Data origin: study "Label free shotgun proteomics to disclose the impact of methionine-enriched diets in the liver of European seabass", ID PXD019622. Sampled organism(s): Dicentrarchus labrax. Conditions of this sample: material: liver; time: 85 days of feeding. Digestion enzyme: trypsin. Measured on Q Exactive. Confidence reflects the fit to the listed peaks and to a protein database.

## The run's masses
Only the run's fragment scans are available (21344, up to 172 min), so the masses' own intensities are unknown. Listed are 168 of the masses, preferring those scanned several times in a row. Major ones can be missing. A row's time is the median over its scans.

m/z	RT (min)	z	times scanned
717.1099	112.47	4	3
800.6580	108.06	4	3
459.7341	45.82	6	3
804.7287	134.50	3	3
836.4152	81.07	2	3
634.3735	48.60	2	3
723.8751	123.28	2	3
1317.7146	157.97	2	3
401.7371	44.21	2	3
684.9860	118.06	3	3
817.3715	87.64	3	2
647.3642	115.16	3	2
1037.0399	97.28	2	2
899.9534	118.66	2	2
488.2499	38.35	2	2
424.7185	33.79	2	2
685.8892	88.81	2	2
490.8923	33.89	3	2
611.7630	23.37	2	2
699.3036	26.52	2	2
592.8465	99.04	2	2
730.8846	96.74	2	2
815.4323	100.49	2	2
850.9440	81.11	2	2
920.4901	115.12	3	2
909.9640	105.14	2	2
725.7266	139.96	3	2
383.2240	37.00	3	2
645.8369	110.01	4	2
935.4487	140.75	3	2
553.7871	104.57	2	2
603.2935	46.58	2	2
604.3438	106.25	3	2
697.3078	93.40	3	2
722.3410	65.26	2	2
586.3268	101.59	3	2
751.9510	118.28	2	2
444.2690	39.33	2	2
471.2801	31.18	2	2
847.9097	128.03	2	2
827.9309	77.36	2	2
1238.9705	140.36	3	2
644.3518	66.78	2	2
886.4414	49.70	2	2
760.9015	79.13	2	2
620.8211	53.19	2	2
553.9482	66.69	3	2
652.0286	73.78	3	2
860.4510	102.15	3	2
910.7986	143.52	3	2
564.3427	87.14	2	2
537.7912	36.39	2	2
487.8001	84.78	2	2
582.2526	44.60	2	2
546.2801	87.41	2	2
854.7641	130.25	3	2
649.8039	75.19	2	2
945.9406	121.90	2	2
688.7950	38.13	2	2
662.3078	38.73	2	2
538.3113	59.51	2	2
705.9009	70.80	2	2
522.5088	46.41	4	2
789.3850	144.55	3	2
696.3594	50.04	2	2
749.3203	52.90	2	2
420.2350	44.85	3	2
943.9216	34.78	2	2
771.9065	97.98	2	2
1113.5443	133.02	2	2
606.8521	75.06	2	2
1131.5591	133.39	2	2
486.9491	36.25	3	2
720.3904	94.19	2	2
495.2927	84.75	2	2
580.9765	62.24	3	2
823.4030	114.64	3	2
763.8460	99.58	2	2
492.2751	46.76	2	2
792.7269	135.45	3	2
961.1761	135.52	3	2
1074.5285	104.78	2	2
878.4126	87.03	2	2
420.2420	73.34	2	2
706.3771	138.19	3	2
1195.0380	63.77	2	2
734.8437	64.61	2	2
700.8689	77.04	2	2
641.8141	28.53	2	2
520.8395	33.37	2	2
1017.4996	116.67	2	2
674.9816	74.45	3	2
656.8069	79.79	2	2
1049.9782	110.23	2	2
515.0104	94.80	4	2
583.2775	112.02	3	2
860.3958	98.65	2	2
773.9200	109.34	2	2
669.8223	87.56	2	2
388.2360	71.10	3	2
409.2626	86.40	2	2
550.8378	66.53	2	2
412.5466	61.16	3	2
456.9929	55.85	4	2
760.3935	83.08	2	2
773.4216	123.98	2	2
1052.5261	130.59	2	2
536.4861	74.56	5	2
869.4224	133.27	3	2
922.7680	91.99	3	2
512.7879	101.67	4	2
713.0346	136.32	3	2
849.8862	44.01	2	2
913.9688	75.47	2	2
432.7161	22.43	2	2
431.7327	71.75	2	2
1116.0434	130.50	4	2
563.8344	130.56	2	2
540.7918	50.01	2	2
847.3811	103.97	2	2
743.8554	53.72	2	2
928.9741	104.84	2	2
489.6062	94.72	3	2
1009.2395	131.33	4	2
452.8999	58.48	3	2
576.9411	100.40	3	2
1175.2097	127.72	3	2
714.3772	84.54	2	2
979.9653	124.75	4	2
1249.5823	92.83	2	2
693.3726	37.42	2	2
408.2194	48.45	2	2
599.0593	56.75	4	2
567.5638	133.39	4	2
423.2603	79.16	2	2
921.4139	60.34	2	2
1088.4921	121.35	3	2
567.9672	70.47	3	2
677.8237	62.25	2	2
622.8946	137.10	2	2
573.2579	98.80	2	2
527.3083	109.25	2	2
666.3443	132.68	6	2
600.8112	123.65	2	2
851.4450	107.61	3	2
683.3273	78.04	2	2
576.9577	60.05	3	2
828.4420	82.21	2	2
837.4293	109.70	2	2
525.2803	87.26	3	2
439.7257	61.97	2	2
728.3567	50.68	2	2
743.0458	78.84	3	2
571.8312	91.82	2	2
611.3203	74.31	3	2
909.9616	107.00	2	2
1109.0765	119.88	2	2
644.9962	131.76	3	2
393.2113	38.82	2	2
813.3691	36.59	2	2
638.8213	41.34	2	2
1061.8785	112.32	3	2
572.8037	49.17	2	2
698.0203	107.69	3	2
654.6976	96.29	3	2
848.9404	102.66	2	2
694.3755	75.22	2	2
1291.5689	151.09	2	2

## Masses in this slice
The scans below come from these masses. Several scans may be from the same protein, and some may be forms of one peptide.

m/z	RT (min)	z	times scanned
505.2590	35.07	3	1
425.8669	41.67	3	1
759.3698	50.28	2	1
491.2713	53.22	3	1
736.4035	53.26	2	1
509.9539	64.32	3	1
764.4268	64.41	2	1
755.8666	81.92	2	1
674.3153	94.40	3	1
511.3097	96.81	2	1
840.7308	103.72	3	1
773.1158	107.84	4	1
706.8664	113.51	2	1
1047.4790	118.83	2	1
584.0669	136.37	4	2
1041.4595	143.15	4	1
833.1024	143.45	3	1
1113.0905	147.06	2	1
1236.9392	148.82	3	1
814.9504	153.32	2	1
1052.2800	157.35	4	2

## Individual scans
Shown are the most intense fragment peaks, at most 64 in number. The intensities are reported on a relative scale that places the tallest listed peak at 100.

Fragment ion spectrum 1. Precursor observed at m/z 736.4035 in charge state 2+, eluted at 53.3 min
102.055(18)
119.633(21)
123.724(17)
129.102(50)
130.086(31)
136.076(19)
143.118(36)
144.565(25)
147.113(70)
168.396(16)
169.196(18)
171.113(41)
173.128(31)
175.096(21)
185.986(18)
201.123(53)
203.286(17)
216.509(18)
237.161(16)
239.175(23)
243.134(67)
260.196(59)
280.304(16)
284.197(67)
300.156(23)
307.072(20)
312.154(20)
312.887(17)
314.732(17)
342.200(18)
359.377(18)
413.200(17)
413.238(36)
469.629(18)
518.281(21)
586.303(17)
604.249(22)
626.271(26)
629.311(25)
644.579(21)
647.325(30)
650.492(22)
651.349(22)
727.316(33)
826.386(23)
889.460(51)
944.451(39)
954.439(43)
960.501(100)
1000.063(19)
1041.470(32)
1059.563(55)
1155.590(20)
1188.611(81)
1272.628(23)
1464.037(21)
Fragment annotation: 147.113 -> y1, 260.196 -> y2, 518.281 -> y4, 647.325 -> y5, 889.460 -> y7, 960.501 -> y8, 1059.563 -> y9, 1188.611 -> y10, 651.349 -> y11^2, 171.113 -> b2, 284.197 -> b3, 413.238 -> b4, 129.102 -> y1-H2O, 130.086 -> y1-NH3, 629.311 -> y5-H2O, 143.118 -> a2, 243.134 -> internal-IE, 300.156 -> internal-EVA, 342.200 -> internal-IEV, 102.055 -> E immonium
Rank 1: GLIEVANKEEELK
Probability correct: 0.99
Protein: Kinectin 1 (ktn1, A0A8C4E2Z8)

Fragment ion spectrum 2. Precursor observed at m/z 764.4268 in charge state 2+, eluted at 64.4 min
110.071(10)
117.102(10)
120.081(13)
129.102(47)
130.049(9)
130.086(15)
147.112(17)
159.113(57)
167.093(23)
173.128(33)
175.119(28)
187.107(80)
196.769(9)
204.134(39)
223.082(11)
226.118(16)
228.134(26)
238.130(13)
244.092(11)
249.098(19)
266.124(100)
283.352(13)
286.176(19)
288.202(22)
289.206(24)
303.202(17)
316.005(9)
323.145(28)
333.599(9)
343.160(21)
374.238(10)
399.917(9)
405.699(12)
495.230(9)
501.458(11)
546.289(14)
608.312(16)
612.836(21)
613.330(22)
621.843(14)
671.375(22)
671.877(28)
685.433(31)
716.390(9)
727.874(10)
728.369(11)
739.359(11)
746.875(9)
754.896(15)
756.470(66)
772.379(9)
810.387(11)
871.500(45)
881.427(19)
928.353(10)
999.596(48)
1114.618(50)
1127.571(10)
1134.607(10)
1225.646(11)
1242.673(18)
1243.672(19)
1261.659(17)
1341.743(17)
Fragment annotation: 175.119 -> y1, 288.202 -> y2, 685.433 -> y6, 756.470 -> y7, 871.500 -> y8, 999.596 -> y9, 1114.618 -> y10, 1242.673 -> y11, 621.843 -> y11^2, 1341.743 -> y12, 671.375 -> y12^2, 187.107 -> b2, 286.176 -> b3, 772.379 -> b7, 1127.571 -> b11, 1225.646 -> y11-NH3, 612.836 -> y11-H2O^2, 613.330 -> y11-NH3^2, 159.113 -> a2, 228.134 -> internal-VQ, 244.092 -> internal-QD, 343.160 -> internal-VQD, 671.877 -> y12^2 13C, 1243.672 -> y11 13C
Rank 1: SVVQDKDAGLNLLR
Probability correct: 0.99
Protein: Vitellogenin domain-containing protein (apobb.1, A0A8C4GX89)

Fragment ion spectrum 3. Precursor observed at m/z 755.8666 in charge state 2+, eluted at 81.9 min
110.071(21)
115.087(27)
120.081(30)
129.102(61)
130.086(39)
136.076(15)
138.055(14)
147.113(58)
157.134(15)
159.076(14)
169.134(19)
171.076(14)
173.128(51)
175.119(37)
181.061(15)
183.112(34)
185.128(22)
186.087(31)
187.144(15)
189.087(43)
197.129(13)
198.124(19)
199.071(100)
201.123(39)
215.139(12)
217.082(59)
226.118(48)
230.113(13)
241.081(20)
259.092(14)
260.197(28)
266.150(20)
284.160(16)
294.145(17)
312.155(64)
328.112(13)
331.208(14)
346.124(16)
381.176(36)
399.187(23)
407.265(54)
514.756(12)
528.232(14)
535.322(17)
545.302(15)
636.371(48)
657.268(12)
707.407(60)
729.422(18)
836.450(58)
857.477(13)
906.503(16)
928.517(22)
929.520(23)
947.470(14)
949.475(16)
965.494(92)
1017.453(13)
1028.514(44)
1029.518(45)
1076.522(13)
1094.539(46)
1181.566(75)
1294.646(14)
Fragment annotation: 147.113 -> y1, 260.197 -> y2, 407.265 -> y3, 535.322 -> y4, 636.371 -> y5, 707.407 -> y6, 836.450 -> y7, 965.494 -> y8, 1094.539 -> y9, 1181.566 -> y10, 1294.646 -> y11, 217.082 -> b2, 129.102 -> y1-H2O, 130.086 -> y1-NH3, 1076.522 -> y9-H2O, 199.071 -> b2-H2O, 312.155 -> b3-H2O, 399.187 -> b4-H2O, 528.232 -> b5-H2O, 657.268 -> b6-H2O, 189.087 -> a2, 173.128 -> internal-SL-CO, 183.112 -> internal-SL-H2O, 201.123 -> internal-SL, 230.113 -> internal-TQ, 241.081 -> internal-EE-H2O, 259.092 -> internal-EE, 328.112 -> internal-SEE-H2O, 346.124 -> internal-SEE, 120.081 -> F immonium
Rank 1: ESLSEEEATQFLK
Probability correct: 0.50
Next best: ESLSEEEATQFIK (confidence 0.50)
I/L variants: identical fragment masses.
Protein: non-specific serine/threonine protein kinase (dapk2b, A0A8C4I493)

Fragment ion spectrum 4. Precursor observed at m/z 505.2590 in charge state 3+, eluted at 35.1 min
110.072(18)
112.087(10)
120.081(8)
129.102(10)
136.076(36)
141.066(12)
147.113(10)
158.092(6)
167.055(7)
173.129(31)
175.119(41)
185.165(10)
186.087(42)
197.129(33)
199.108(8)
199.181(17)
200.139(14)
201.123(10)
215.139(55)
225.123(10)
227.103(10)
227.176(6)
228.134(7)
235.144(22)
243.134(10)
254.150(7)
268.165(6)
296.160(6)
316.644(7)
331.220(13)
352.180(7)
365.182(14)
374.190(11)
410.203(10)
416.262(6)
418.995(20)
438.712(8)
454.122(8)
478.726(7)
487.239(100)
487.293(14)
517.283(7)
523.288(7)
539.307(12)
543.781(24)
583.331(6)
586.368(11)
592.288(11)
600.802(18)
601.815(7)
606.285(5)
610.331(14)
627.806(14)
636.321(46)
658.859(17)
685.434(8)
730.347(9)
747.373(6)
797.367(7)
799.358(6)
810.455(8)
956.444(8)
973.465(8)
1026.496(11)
Fragment annotation: 175.119 -> y1, 331.220 -> y2, 517.283 -> y4, 747.373 -> y6, 374.190 -> y6^2, 438.712 -> y7^2, 973.465 -> y8, 487.239 -> y8^2, 543.781 -> y9^2, 600.802 -> y10^2, 636.321 -> y11^2, 243.134 -> b2, 158.092 -> y1-NH3, 730.347 -> y6-NH3, 365.182 -> y6-H2O^2, 956.444 -> y8-NH3, 478.726 -> y8-NH3^2, 592.288 -> y10-NH3^2, 627.806 -> y11-NH3^2, 225.123 -> b2-H2O, 296.160 -> b3-H2O, 410.203 -> b4-H2O, 523.288 -> b5-H2O, 215.139 -> a2, 186.087 -> internal-AN, 199.108 -> internal-PE-CO, 200.139 -> internal-NL-CO, 227.103 -> internal-PE, 228.134 -> internal-NL, 112.087 -> R-NH3 immonium
Rank 1: ELANLPETEGERR
Probability correct: 0.99
Protein: Vitellogenin domain-containing protein (apobb.1, A0A8C4GX89)

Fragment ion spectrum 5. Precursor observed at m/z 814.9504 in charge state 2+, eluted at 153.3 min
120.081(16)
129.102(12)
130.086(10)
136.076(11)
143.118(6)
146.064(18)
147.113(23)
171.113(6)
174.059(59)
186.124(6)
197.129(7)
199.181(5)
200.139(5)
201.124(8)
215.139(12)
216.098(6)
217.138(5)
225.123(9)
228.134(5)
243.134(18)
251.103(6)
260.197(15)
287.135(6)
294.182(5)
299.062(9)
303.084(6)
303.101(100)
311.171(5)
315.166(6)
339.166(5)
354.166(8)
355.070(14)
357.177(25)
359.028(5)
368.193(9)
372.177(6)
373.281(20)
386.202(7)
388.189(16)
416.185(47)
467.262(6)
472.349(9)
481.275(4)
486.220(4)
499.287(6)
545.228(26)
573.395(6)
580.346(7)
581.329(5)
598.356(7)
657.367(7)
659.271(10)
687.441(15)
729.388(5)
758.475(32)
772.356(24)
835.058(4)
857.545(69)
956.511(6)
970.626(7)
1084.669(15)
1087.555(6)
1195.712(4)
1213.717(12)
Fragment annotation: 147.113 -> y1, 260.197 -> y2, 373.281 -> y3, 472.349 -> y4, 573.395 -> y5, 687.441 -> y6, 758.475 -> y7, 857.545 -> y8, 970.626 -> y9, 1084.669 -> y10, 1213.717 -> y11, 174.059 -> b1, 303.101 -> b2, 416.185 -> b3, 545.228 -> b4, 659.271 -> b5, 772.356 -> b6, 129.102 -> y1-H2O, 130.086 -> y1-NH3, 1195.712 -> y11-H2O, 598.356 -> y11-H2O^2, 146.064 -> a1, 388.189 -> a3, 143.118 -> internal-VA-CO, 171.113 -> internal-VA, 200.139 -> internal-NI-CO, 201.124 -> internal-TV, 215.139 -> internal-EL-CO, 216.098 -> internal-NT, 225.123 -> internal-EL-H2O, 228.134 -> internal-NI, 243.134 -> internal-EL, 287.135 -> internal-ANT, 315.166 -> internal-NTV, 339.166 -> internal-LEN-H2O, 354.166 -> internal-ELE-H2O, 357.177 -> internal-LEN, 372.177 -> internal-ELE, 386.202 -> internal-VANT, 486.220 -> internal-ELEN
Rank 1: [Acetyl]-MELENIVANTVLLK
Probability correct: 0.50
Next best: [Acetyl]-MEIENIVANTVLLK (confidence 0.50)
I/L variants: identical fragment masses.
Protein: G protein-coupled receptor kinase (grk5l, A0A8C4DS75)

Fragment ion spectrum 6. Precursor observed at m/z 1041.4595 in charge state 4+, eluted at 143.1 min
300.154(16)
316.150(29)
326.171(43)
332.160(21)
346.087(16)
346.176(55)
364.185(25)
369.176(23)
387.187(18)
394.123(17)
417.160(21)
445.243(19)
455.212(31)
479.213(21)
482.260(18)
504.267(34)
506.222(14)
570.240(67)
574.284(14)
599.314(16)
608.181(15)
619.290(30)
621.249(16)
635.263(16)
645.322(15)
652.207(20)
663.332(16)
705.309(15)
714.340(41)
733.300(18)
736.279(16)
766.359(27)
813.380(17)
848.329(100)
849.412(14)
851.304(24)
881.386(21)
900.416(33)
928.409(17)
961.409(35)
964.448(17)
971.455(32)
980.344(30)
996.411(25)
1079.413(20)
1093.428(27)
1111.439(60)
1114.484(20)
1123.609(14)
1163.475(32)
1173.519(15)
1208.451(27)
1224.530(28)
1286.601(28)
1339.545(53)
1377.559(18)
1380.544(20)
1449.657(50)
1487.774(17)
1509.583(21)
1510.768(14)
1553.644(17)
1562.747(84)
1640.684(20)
Fragment annotation: -
Rank 1: no peptide assigned

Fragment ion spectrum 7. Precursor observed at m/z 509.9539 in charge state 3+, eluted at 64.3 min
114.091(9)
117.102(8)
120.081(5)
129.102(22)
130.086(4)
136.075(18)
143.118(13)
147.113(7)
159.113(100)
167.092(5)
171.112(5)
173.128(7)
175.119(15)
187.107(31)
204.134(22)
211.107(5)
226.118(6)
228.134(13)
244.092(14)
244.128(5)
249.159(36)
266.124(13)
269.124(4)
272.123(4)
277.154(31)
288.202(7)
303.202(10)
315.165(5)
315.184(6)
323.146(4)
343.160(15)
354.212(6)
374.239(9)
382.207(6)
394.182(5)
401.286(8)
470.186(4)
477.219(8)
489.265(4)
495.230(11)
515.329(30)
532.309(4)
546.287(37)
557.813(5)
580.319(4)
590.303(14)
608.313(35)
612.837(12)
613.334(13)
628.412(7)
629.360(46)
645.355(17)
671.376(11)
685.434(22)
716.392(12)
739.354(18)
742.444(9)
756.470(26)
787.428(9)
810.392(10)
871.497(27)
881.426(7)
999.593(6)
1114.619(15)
The same neutral mass as scan 2, in a different charge state and at about the same time. The peaks in common include that scan's y1, y2, y6, y7, y8, y9, y10 and y12^2.
Fragment annotation: 175.119 -> y1, 288.202 -> y2, 401.286 -> y3, 515.329 -> y4, 628.412 -> y5, 685.434 -> y6, 756.470 -> y7, 871.497 -> y8, 999.593 -> y9, 1114.619 -> y10, 557.813 -> y10^2, 671.376 -> y12^2, 187.107 -> b2, 612.837 -> y11-H2O^2, 613.334 -> y11-NH3^2, 159.113 -> a2, 244.092 -> internal-DAG, 315.165 -> internal-KDA, 343.160 -> internal-VQD
Rank 1: SVVQDKDAGLNLLR
Probability correct: 0.99
Protein: Vitellogenin domain-containing protein (apobb.1, A0A8C4GX89)

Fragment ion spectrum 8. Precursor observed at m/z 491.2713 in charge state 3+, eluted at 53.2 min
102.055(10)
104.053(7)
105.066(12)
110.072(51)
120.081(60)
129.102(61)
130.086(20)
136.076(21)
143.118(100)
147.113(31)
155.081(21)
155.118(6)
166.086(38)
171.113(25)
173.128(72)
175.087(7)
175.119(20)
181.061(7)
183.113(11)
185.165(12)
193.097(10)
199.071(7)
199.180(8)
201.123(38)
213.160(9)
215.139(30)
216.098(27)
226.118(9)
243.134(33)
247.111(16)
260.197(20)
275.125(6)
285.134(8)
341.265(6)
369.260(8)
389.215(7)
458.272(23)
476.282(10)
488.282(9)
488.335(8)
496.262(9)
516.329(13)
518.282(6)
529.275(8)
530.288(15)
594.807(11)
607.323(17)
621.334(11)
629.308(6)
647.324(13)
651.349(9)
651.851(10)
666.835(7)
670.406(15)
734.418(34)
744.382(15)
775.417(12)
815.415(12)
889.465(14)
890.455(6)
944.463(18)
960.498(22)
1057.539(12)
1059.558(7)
The same neutral mass as scan 1, at another charge and at about the same time. Recurring here: scan 1's y1, y2, y4, y5, y7, y8, y9 and y11^2.
Fragment annotation: 147.113 -> y1, 260.197 -> y2, 518.282 -> y4, 647.324 -> y5, 775.417 -> y6, 889.465 -> y7, 960.498 -> y8, 1059.558 -> y9, 530.288 -> y9^2, 594.807 -> y10^2, 651.349 -> y11^2, 171.113 -> b2, 129.102 -> y1-H2O, 130.086 -> y1-NH3, 629.308 -> y5-H2O, 143.118 -> a2, 102.055 -> E immonium, 651.851 -> y11^2 13C
Rank 1: GLIEVANKEEELK
Probability correct: 0.99
Protein: Kinectin 1 (ktn1, A0A8C4E2Z8)

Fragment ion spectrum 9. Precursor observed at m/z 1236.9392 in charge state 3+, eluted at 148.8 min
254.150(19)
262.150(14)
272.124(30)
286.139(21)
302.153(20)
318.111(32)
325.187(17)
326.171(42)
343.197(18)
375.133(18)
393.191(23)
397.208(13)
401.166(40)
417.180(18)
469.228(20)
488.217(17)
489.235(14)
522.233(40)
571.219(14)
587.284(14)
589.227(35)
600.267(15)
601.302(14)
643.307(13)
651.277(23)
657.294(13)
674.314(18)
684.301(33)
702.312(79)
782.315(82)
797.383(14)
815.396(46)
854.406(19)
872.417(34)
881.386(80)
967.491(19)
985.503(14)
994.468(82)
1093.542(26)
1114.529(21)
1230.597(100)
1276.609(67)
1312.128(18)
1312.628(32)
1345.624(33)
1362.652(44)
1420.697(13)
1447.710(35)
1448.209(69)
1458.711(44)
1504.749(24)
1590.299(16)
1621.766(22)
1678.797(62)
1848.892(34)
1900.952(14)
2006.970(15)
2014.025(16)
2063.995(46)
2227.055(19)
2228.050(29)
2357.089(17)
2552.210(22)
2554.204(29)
Fragment annotation: 262.150 -> y2, 393.191 -> y3, 522.233 -> y4, 651.277 -> y5, 782.315 -> y6, 881.386 -> y7, 994.468 -> y8, 1093.542 -> y9, 1230.597 -> y10, 1345.624 -> y11, 1458.711 -> y12, 1621.766 -> y13, 1678.797 -> y14, 1848.892 -> y16, 2006.970 -> y18, 2063.995 -> y19, 2227.055 -> y20, 2552.210 -> y23, 1276.609 -> y23^2, 1312.128 -> y24^2, 1362.652 -> y25^2, 1447.710 -> y27^2, 272.124 -> b3, 401.166 -> b4, 589.227 -> b6, 702.312 -> b7, 815.396 -> b8, 872.417 -> b9, 985.503 -> b10, 571.219 -> b6-H2O, 684.301 -> b7-H2O, 797.383 -> b8-H2O, 854.406 -> b9-H2O, 967.491 -> b10-H2O, 674.314 -> a7, 286.139 -> internal-VGE, 302.153 -> internal-MGL, 318.111 -> internal-GEM, 326.171 -> internal-PVE, 343.197 -> internal-GITA, 375.133 -> internal-GEMG, 397.208 -> internal-APVE, 417.180 -> internal-VGEM, 489.235 -> internal-PVEY, 1312.628 -> y24^2 13C, 1448.209 -> y27^2 13C, 2228.050 -> y20 13C
Rank 1: DVGEMGLLGITAPVEYGGTGLGYLDHVIVMEEMSR
Probability correct: 0.99
Protein: Isovaleryl-CoA dehydrogenase, mitochondrial (ivd, A0A8C4HXF0)

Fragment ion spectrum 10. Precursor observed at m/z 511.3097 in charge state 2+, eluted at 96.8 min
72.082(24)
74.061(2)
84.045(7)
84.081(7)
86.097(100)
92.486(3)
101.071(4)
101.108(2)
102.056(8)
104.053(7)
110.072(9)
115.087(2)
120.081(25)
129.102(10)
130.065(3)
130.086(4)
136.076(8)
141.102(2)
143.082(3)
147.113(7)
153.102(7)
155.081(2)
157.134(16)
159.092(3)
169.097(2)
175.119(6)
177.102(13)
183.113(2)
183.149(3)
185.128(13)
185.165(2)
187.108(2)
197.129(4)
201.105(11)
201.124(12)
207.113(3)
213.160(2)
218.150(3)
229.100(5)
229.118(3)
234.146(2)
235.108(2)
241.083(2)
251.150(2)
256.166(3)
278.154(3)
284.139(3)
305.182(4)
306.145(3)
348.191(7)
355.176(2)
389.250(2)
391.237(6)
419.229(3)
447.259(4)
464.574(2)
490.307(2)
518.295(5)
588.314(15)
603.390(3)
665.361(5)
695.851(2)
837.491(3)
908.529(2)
Fragment annotation: 147.113 -> y1, 278.154 -> y2, 391.237 -> y3, 490.307 -> y4, 603.390 -> y5, 837.491 -> y7, 908.529 -> y8, 185.128 -> b2, 256.166 -> b3, 419.229 -> b4, 129.102 -> y1-H2O, 130.086 -> y1-NH3, 157.134 -> a2, 115.087 -> internal-AA-CO, 143.082 -> internal-AA, 185.165 -> internal-LV-CO, 207.113 -> internal-AY-CO, 213.160 -> internal-LV, 235.108 -> internal-AY, 306.145 -> internal-AAY, 348.191 -> internal-AYL, 447.259 -> internal-AYLV, 72.082 -> V immonium, 84.081 -> K-NH3 immonium, 86.097 -> L/I immonium, 101.108 -> K immonium, 104.053 -> M immonium, 136.076 -> Y immonium
Rank 1: IAAYLVLMK
Probability correct: 0.99
Protein: Vitellogenin domain-containing protein (apobb.1, A0A8C4GX89)

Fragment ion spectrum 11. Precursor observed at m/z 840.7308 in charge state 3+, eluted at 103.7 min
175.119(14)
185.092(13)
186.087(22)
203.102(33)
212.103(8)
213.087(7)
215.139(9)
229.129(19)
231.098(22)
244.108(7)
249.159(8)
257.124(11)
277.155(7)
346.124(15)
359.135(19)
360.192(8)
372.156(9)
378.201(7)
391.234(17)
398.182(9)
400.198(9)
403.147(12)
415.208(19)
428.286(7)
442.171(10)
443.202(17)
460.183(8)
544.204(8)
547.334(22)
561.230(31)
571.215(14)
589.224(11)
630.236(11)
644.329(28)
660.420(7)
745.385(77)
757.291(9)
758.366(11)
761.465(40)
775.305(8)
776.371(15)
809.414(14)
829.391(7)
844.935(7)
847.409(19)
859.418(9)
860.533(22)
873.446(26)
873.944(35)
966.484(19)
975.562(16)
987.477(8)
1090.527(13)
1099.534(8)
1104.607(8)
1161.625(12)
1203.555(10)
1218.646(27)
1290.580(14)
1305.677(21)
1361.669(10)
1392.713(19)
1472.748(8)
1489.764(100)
Fragment annotation: 391.234 -> y3, 547.334 -> y4, 660.420 -> y5, 761.465 -> y6, 860.533 -> y7, 975.562 -> y8, 1104.607 -> y9, 1161.625 -> y10, 1218.646 -> y11, 1305.677 -> y12, 1392.713 -> y13, 1489.764 -> y14, 745.385 -> y14^2, 809.414 -> y16^2, 844.935 -> y17^2, 873.446 -> y18^2, 966.484 -> y19^2, 231.098 -> b2, 346.124 -> b3, 403.147 -> b4, 589.224 -> b5, 775.305 -> b6, 277.155 -> y2-NH3, 1472.748 -> y14-NH3, 213.087 -> b2-H2O, 571.215 -> b5-H2O, 757.291 -> b6-H2O, 203.102 -> a2, 561.230 -> a5, 185.092 -> internal-PS, 186.087 -> internal-GAG, 215.139 -> internal-TI, 244.108 -> internal-GW, 257.124 -> internal-GAGA, 359.135 -> internal-DGW, 873.944 -> y18^2 13C
Rank 1: TEDGWWGAGAPSSGGEDVTIRPFK
Probability correct: 0.99
Protein: Epoxide hydrolase (ephx1, A0A8P4KJD3)

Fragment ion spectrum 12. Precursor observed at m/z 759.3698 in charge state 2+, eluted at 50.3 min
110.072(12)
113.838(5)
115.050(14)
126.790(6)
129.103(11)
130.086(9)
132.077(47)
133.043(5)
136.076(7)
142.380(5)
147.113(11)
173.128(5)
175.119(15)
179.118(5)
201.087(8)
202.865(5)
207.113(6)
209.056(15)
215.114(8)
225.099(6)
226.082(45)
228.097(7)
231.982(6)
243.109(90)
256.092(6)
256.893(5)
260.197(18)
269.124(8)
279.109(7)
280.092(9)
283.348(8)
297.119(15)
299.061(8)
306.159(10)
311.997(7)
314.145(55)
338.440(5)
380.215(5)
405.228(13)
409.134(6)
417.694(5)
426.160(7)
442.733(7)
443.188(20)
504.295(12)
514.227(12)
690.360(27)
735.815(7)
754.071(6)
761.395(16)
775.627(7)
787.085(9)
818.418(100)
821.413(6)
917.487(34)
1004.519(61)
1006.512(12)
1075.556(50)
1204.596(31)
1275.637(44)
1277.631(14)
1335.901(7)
Fragment annotation: 175.119 -> y1, 306.159 -> y2, 405.228 -> y3, 504.295 -> y4, 690.360 -> y6, 761.395 -> y7, 818.418 -> y8, 917.487 -> y9, 1004.519 -> y10, 1075.556 -> y11, 1204.596 -> y12, 1275.637 -> y13, 243.109 -> b2, 314.145 -> b3, 443.188 -> b4, 514.227 -> b5, 225.099 -> b2-H2O, 226.082 -> b2-NH3, 297.119 -> b3-NH3, 426.160 -> b4-NH3, 215.114 -> a2, 201.087 -> internal-AE
Rank 1: NQAEASVGAGEVVMR
Probability correct: 0.99
Protein: Vitellogenin domain-containing protein (apobb.1, A0A8C4GX89)

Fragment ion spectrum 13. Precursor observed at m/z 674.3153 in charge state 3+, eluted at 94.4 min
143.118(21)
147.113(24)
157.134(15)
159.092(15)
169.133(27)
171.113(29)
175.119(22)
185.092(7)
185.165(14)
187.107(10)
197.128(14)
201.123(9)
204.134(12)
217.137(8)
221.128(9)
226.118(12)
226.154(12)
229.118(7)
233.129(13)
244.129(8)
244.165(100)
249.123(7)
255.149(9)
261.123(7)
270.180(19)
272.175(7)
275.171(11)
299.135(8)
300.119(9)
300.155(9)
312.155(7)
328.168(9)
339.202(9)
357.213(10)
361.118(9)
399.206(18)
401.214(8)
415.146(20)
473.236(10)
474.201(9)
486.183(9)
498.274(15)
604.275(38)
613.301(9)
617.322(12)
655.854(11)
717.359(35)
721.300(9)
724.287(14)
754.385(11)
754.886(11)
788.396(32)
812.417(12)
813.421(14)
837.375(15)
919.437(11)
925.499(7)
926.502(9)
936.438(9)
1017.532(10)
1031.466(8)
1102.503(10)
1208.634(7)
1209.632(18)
Fragment annotation: 147.113 -> y1, 244.165 -> y2, 473.236 -> y4, 604.275 -> y5, 717.359 -> y6, 788.396 -> y7, 919.437 -> y8, 244.129 -> b2, 357.213 -> b3, 401.214 -> b7^2, 1031.466 -> b9, 1102.503 -> b10, 226.154 -> y2-H2O, 226.118 -> b2-H2O, 339.202 -> b3-H2O, 300.119 -> internal-PSD, 361.118 -> internal-MND, 415.146 -> internal-PSDD, 474.201 -> internal-LMND, 486.183 -> internal-PSDDA
Rank 1: DKLPYPSDDAMALMNDPK
Probability correct: 0.99
Protein: Glutathione peroxidase (GPX, E6ZG62)

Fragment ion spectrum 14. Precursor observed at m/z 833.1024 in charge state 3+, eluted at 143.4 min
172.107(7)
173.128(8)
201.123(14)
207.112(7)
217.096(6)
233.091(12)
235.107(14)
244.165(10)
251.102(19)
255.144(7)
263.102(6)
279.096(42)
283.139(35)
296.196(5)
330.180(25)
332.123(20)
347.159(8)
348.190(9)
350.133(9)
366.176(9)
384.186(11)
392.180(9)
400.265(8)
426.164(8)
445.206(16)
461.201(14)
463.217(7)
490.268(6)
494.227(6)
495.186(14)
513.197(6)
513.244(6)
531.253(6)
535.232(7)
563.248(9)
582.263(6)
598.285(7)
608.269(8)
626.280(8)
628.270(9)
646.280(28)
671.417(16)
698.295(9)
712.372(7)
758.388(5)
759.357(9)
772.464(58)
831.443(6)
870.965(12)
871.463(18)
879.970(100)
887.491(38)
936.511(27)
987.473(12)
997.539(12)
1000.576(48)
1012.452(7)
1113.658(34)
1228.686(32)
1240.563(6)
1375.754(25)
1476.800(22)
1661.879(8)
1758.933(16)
Fragment annotation: 244.165 -> y2, 400.265 -> y3, 671.417 -> y6, 772.464 -> y7, 887.491 -> y8, 1000.576 -> y9, 1113.658 -> y10, 1228.686 -> y11, 1375.754 -> y12, 1476.800 -> y13, 1661.879 -> y15, 831.443 -> y15^2, 1758.933 -> y16, 879.970 -> y16^2, 936.511 -> y17^2, 279.096 -> b2, 426.164 -> b3, 513.197 -> b4, 626.280 -> b5, 870.965 -> y16-H2O^2, 871.463 -> y16-NH3^2, 495.186 -> b4-H2O, 608.269 -> b5-H2O, 251.102 -> a2, 598.285 -> a5, 173.128 -> internal-SL-CO, 201.123 -> internal-SL, 207.112 -> internal-FS-CO, 217.096 -> internal-FS-H2O, 235.107 -> internal-FS, 263.102 -> internal-DF, 283.139 -> internal-PGQ, 330.180 -> internal-FSL-H2O, 332.123 -> internal-DFS-H2O, 348.190 -> internal-FSL, 350.133 -> internal-DFS, 384.186 -> internal-PGQT, 463.217 -> internal-DFSL, 531.253 -> internal-PGQTF, 646.280 -> internal-PGQTFD
Rank 1: YDFSLLPGQTFDILDTGTLRPK
Probability correct: 0.99
Protein: Cholesterol 24-hydroxylase (LOC127367917, A0A8C4HU88)

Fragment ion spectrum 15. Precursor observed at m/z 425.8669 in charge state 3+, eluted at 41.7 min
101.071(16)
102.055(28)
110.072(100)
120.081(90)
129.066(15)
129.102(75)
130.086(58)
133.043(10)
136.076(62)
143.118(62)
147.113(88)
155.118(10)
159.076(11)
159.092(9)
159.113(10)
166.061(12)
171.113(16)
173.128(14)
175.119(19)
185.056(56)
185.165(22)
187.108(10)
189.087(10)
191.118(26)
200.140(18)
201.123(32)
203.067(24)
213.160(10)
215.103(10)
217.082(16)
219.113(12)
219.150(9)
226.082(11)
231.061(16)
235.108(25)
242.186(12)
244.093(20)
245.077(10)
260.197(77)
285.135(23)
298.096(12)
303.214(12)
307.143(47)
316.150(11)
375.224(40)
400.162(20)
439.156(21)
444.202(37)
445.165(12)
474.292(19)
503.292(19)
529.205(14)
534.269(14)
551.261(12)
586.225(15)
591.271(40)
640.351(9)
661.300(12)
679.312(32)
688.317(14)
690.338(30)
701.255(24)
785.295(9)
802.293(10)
Fragment annotation: 147.113 -> y1, 260.197 -> y2, 375.224 -> y3, 474.292 -> y4, 400.162 -> b3, 529.205 -> b4, 586.225 -> b5, 701.255 -> b6, 802.293 -> b7, 129.102 -> y1-H2O, 130.086 -> y1-NH3, 242.186 -> y2-H2O, 235.108 -> a2, 316.150 -> internal-DTV, 439.156 -> internal-HEGD, 102.055 -> E immonium, 110.072 -> H immonium, 120.081 -> F immonium
Rank 1: DFHEGDTVDIK
Probability correct: 0.99
Protein: Transmembrane 9 superfamily member (tm9sf4, A0A8C4E476)

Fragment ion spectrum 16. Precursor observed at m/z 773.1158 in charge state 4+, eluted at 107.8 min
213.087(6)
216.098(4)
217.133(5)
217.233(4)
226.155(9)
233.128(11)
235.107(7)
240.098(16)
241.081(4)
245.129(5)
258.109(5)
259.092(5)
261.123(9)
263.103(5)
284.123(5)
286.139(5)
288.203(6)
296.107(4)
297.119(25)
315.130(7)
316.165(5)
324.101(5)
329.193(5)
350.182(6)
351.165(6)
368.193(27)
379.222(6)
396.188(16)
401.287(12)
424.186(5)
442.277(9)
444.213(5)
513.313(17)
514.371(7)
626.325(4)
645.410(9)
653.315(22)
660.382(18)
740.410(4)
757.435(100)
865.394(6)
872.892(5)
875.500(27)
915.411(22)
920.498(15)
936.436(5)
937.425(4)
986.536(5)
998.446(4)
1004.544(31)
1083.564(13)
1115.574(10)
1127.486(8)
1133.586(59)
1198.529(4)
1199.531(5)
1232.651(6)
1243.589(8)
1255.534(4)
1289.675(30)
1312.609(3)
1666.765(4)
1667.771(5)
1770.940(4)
Fragment annotation: 329.193 -> y3, 442.277 -> y4, 513.313 -> y5, 660.382 -> y6, 757.435 -> y7, 379.222 -> y7^2, 920.498 -> y8, 1083.564 -> y9, 1243.589 -> y10, 1666.765 -> y13, 263.103 -> b2, 915.411 -> b7, 1127.486 -> b9, 1198.529 -> b10, 740.410 -> y7-NH3, 235.107 -> a2, 284.123 -> internal-PDA, 316.165 -> internal-PFA, 424.186 -> internal-PYY, 653.315 -> internal-PDRFH, 1199.531 -> b10 13C, 1667.771 -> y13 13C
Rank 1: FDPDRFHPDAPKPYYC[Carbamidomethyl]YYPFALGPR
Probability correct: 0.99
Protein: Cholesterol 24-hydroxylase (LOC127367917, A0A8C4HU88)

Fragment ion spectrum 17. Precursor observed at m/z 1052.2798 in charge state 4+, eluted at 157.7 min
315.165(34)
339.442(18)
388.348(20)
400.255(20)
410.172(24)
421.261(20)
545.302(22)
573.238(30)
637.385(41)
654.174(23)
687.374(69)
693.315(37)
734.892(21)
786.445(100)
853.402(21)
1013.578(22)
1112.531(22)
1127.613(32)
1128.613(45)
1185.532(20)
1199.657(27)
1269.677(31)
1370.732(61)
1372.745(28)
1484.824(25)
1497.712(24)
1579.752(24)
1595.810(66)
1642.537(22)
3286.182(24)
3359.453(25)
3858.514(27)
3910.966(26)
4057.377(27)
Fragment annotation: -
Rank 1: no peptide assigned

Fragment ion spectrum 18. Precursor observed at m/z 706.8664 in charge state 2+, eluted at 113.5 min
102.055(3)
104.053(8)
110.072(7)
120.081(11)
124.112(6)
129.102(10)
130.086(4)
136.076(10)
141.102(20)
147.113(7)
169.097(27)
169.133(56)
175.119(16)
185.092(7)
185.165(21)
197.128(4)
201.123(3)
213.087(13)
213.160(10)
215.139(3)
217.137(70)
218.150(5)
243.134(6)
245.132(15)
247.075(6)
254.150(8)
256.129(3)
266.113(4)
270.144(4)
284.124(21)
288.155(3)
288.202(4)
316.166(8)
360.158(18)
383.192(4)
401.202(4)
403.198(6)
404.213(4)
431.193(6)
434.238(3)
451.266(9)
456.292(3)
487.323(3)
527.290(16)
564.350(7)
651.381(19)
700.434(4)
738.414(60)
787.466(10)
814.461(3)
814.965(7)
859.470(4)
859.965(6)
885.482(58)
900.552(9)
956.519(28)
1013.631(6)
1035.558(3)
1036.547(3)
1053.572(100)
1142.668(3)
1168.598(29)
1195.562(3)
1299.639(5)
Fragment annotation: 175.119 -> y1, 288.202 -> y2, 451.266 -> y3, 564.350 -> y4, 651.381 -> y5, 738.414 -> y6, 885.482 -> y7, 956.519 -> y8, 1053.572 -> y9, 527.290 -> y9^2, 1168.598 -> y10, 1299.639 -> y11, 245.132 -> b2, 360.158 -> b3, 434.238 -> y3-NH3, 1035.558 -> y9-H2O, 1036.547 -> y9-NH3, 217.137 -> a2, 141.102 -> internal-PA-CO, 169.097 -> internal-PA, 185.092 -> internal-DP-CO, 201.123 -> internal-SL, 213.087 -> internal-DP, 247.075 -> internal-MD, 270.144 -> internal-SSL-H2O, 284.124 -> internal-DPA, 288.155 -> internal-SSL, 316.166 -> internal-PAF, 403.198 -> internal-PAFS, 431.193 -> internal-DPAF, 104.053 -> M immonium, 120.081 -> F immonium, 136.076 -> Y immonium
Rank 1: IMDPAFSSLYLR
Probability correct: 0.99
Protein: Cholesterol 24-hydroxylase (LOC127367917, A0A8C4HU88)

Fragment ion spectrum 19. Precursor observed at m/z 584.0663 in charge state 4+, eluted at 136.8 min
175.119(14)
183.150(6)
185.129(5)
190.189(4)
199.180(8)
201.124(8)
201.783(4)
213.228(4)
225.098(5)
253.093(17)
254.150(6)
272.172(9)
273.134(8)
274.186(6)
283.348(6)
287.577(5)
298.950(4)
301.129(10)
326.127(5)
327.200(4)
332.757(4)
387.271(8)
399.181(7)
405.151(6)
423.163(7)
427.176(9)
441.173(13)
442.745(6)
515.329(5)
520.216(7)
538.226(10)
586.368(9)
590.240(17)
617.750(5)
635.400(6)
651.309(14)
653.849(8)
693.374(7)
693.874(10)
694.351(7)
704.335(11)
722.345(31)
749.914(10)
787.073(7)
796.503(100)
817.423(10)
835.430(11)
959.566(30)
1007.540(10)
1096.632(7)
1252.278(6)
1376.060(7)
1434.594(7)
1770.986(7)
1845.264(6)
Fragment annotation: 175.119 -> y1, 274.186 -> y2, 387.271 -> y3, 515.329 -> y4, 586.368 -> y5, 796.503 -> y7, 959.566 -> y8, 1096.632 -> y9, 693.374 -> y12^2, 749.914 -> y13^2, 253.093 -> b2, 441.173 -> b4, 538.226 -> b5, 651.309 -> b6, 722.345 -> b7, 835.430 -> b8, 423.163 -> b4-H2O, 520.216 -> b5-H2O, 704.335 -> b7-H2O, 817.423 -> b8-H2O, 225.098 -> a2, 694.351 -> a7, 185.129 -> internal-LA, 273.134 -> internal-HY-CO, 301.129 -> internal-HY, 326.127 -> internal-GMH, 427.176 -> internal-TGMH, 693.874 -> y12^2 13C
Rank 1: DHTSPLALITGMHYPLAQLVR
Probability correct: 0.99
Protein: Vitellogenin domain-containing protein (apobb.1, A0A8C4GX89)

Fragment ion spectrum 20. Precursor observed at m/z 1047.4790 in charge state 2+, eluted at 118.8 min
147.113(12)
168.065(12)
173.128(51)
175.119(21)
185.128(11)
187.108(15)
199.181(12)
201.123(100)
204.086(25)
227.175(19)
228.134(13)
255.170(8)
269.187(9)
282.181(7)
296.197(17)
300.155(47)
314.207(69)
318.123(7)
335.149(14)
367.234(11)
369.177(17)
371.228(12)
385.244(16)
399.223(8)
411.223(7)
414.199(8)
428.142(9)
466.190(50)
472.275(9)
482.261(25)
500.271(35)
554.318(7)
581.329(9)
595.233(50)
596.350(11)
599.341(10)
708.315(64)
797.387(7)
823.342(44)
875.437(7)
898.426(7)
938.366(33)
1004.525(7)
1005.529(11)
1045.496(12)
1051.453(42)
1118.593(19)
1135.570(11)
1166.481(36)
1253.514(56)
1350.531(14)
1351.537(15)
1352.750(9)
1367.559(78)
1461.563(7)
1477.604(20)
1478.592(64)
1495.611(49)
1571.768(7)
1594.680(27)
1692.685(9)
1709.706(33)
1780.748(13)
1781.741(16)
Fragment annotation: 175.119 -> y1, 335.149 -> y2, 466.190 -> y3, 595.233 -> y4, 708.315 -> y5, 823.342 -> y6, 938.366 -> y7, 1051.453 -> y8, 1166.481 -> y9, 1253.514 -> y10, 1367.559 -> y11, 1495.611 -> y12, 1594.680 -> y13, 1709.706 -> y14, 1780.748 -> y15, 201.123 -> b2, 314.207 -> b3, 385.244 -> b4, 500.271 -> b5, 599.341 -> b6, 318.123 -> y2-NH3, 1350.531 -> y11-NH3, 1477.604 -> y12-H2O, 1478.592 -> y12-NH3, 1692.685 -> y14-NH3, 296.197 -> b3-H2O, 367.234 -> b4-H2O, 482.261 -> b5-H2O, 581.329 -> b6-H2O, 173.128 -> a2, 472.275 -> a5, 185.128 -> internal-LA, 199.181 -> internal-LL-CO, 227.175 -> internal-LL, 228.134 -> internal-VQ, 300.155 -> internal-LAD, 399.223 -> internal-LADV, 414.199 -> internal-ADVQ, 1351.537 -> y11-NH3 13C, 1781.741 -> y15 13C
Rank 1: SLLADVQNSDLDDIEMC[Carbamidomethyl]R
Probability correct: 0.99
Protein: Transferrin receptor protein 1 (A0A8C4GG21)

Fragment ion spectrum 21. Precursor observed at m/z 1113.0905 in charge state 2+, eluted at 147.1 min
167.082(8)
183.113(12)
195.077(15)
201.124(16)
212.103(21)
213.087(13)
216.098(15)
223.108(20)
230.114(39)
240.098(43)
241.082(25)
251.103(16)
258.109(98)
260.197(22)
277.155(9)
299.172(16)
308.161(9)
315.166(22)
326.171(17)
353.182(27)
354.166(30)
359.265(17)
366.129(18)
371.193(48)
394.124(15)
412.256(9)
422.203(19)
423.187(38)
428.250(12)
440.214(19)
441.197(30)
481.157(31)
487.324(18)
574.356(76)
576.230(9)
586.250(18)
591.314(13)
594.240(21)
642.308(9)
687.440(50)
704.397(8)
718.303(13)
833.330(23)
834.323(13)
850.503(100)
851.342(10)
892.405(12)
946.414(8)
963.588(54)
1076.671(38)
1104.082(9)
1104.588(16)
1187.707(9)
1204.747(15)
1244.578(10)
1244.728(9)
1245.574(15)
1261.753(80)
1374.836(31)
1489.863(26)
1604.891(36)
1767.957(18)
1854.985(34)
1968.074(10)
Fragment annotation: 260.197 -> y2, 359.265 -> y3, 487.324 -> y4, 574.356 -> y5, 687.440 -> y6, 850.503 -> y7, 963.588 -> y8, 1076.671 -> y9, 1261.753 -> y11, 1374.836 -> y12, 1489.863 -> y13, 1604.891 -> y14, 1767.957 -> y15, 1854.985 -> y16, 1968.074 -> y17, 258.109 -> b2, 371.193 -> b3, 851.342 -> b7, 1187.707 -> y10-NH3, 1244.728 -> y11-NH3, 240.098 -> b2-H2O, 241.082 -> b2-NH3, 353.182 -> b3-H2O, 354.166 -> b3-NH3, 440.214 -> b4-H2O, 441.197 -> b4-NH3, 718.303 -> b6-H2O, 833.330 -> b7-H2O, 834.323 -> b7-NH3, 946.414 -> b8-H2O, 1244.578 -> b11-H2O, 1245.574 -> b11-NH3, 230.114 -> a2, 1104.082 -> precursor-H2O^2, 183.113 -> internal-IS-H2O, 201.124 -> internal-IS, 216.098 -> internal-SQ, 223.108 -> internal-SY-CO, 251.103 -> internal-SY, 277.155 -> internal-IY, 299.172 -> internal-LGQ, 315.166 -> internal-SQV, 366.129 -> internal-SYD, 394.124 -> internal-YDD, 412.256 -> internal-LGQL, 428.250 -> internal-LSQV, 481.157 -> internal-SYDD, 1104.588 -> precursor-H2O^2 13C
Rank 1: QEISYDDLGQLIYLSQVLK
Probability correct: 0.99
Protein: Cholesterol 24-hydroxylase (LOC127367917, A0A8C4HU88)

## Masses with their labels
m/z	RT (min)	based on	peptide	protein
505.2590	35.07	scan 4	ELANLPETEGERR	apobb.1
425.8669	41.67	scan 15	DFHEGDTVDIK	tm9sf4
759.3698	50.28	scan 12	NQAEASVGAGEVVMR	apobb.1
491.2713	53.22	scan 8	GLIEVANKEEELK	ktn1
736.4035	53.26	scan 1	GLIEVANKEEELK	ktn1
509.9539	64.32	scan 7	SVVQDKDAGLNLLR	apobb.1
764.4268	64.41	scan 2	SVVQDKDAGLNLLR	apobb.1
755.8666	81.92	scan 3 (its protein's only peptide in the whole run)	ESLSEEEATQFLK (I or L uncertain)	dapk2b (rests on one peptide)
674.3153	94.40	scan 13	DKLPYPSDDAMALMNDPK	GPX
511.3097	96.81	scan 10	IAAYLVLMK	apobb.1
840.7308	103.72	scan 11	TEDGWWGAGAPSSGGEDVTIRPFK	ephx1
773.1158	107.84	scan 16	FDPDRFHPDAPKPYYC[Carbamidomethyl]YYPFALGPR	Cholesterol 24-hydroxylase (A0A8C4HU88)
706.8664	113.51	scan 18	IMDPAFSSLYLR	Cholesterol 24-hydroxylase (A0A8C4HU88)
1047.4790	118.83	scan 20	SLLADVQNSDLDDIEMC[Carbamidomethyl]R	Transferrin receptor protein 1 (A0A8C4GG21)
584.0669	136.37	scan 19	DHTSPLALITGMHYPLAQLVR	apobb.1
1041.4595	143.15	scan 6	unassigned	-
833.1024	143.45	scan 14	YDFSLLPGQTFDILDTGTLRPK	Cholesterol 24-hydroxylase (A0A8C4HU88)
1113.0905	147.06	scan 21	QEISYDDLGQLIYLSQVLK	Cholesterol 24-hydroxylase (A0A8C4HU88)
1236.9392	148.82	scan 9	DVGEMGLLGITAPVEYGGTGLGYLDHVIVMEEMSR	ivd
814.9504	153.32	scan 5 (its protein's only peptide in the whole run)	[Acetyl]-MELENIVANTVLLK (I or L uncertain)	grk5l (rests on one peptide)
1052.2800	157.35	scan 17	unassigned	-

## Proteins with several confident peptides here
- Scans 2, 4, 7, 10, 12 and 19: 5 peptides of Vitellogenin domain-containing protein (apobb.1, A0A8C4GX89). These scans cover residues 205-225, 302-328, 542-550 and 1536-1550 of its 3807 residues.
- Scans 14, 16, 18 and 21: 4 peptides of Cholesterol 24-hydroxylase (LOC127367917, A0A8C4HU88). These scans cover residues 149-160, 355-373, 426-450 and 473-494 of its 507 residues.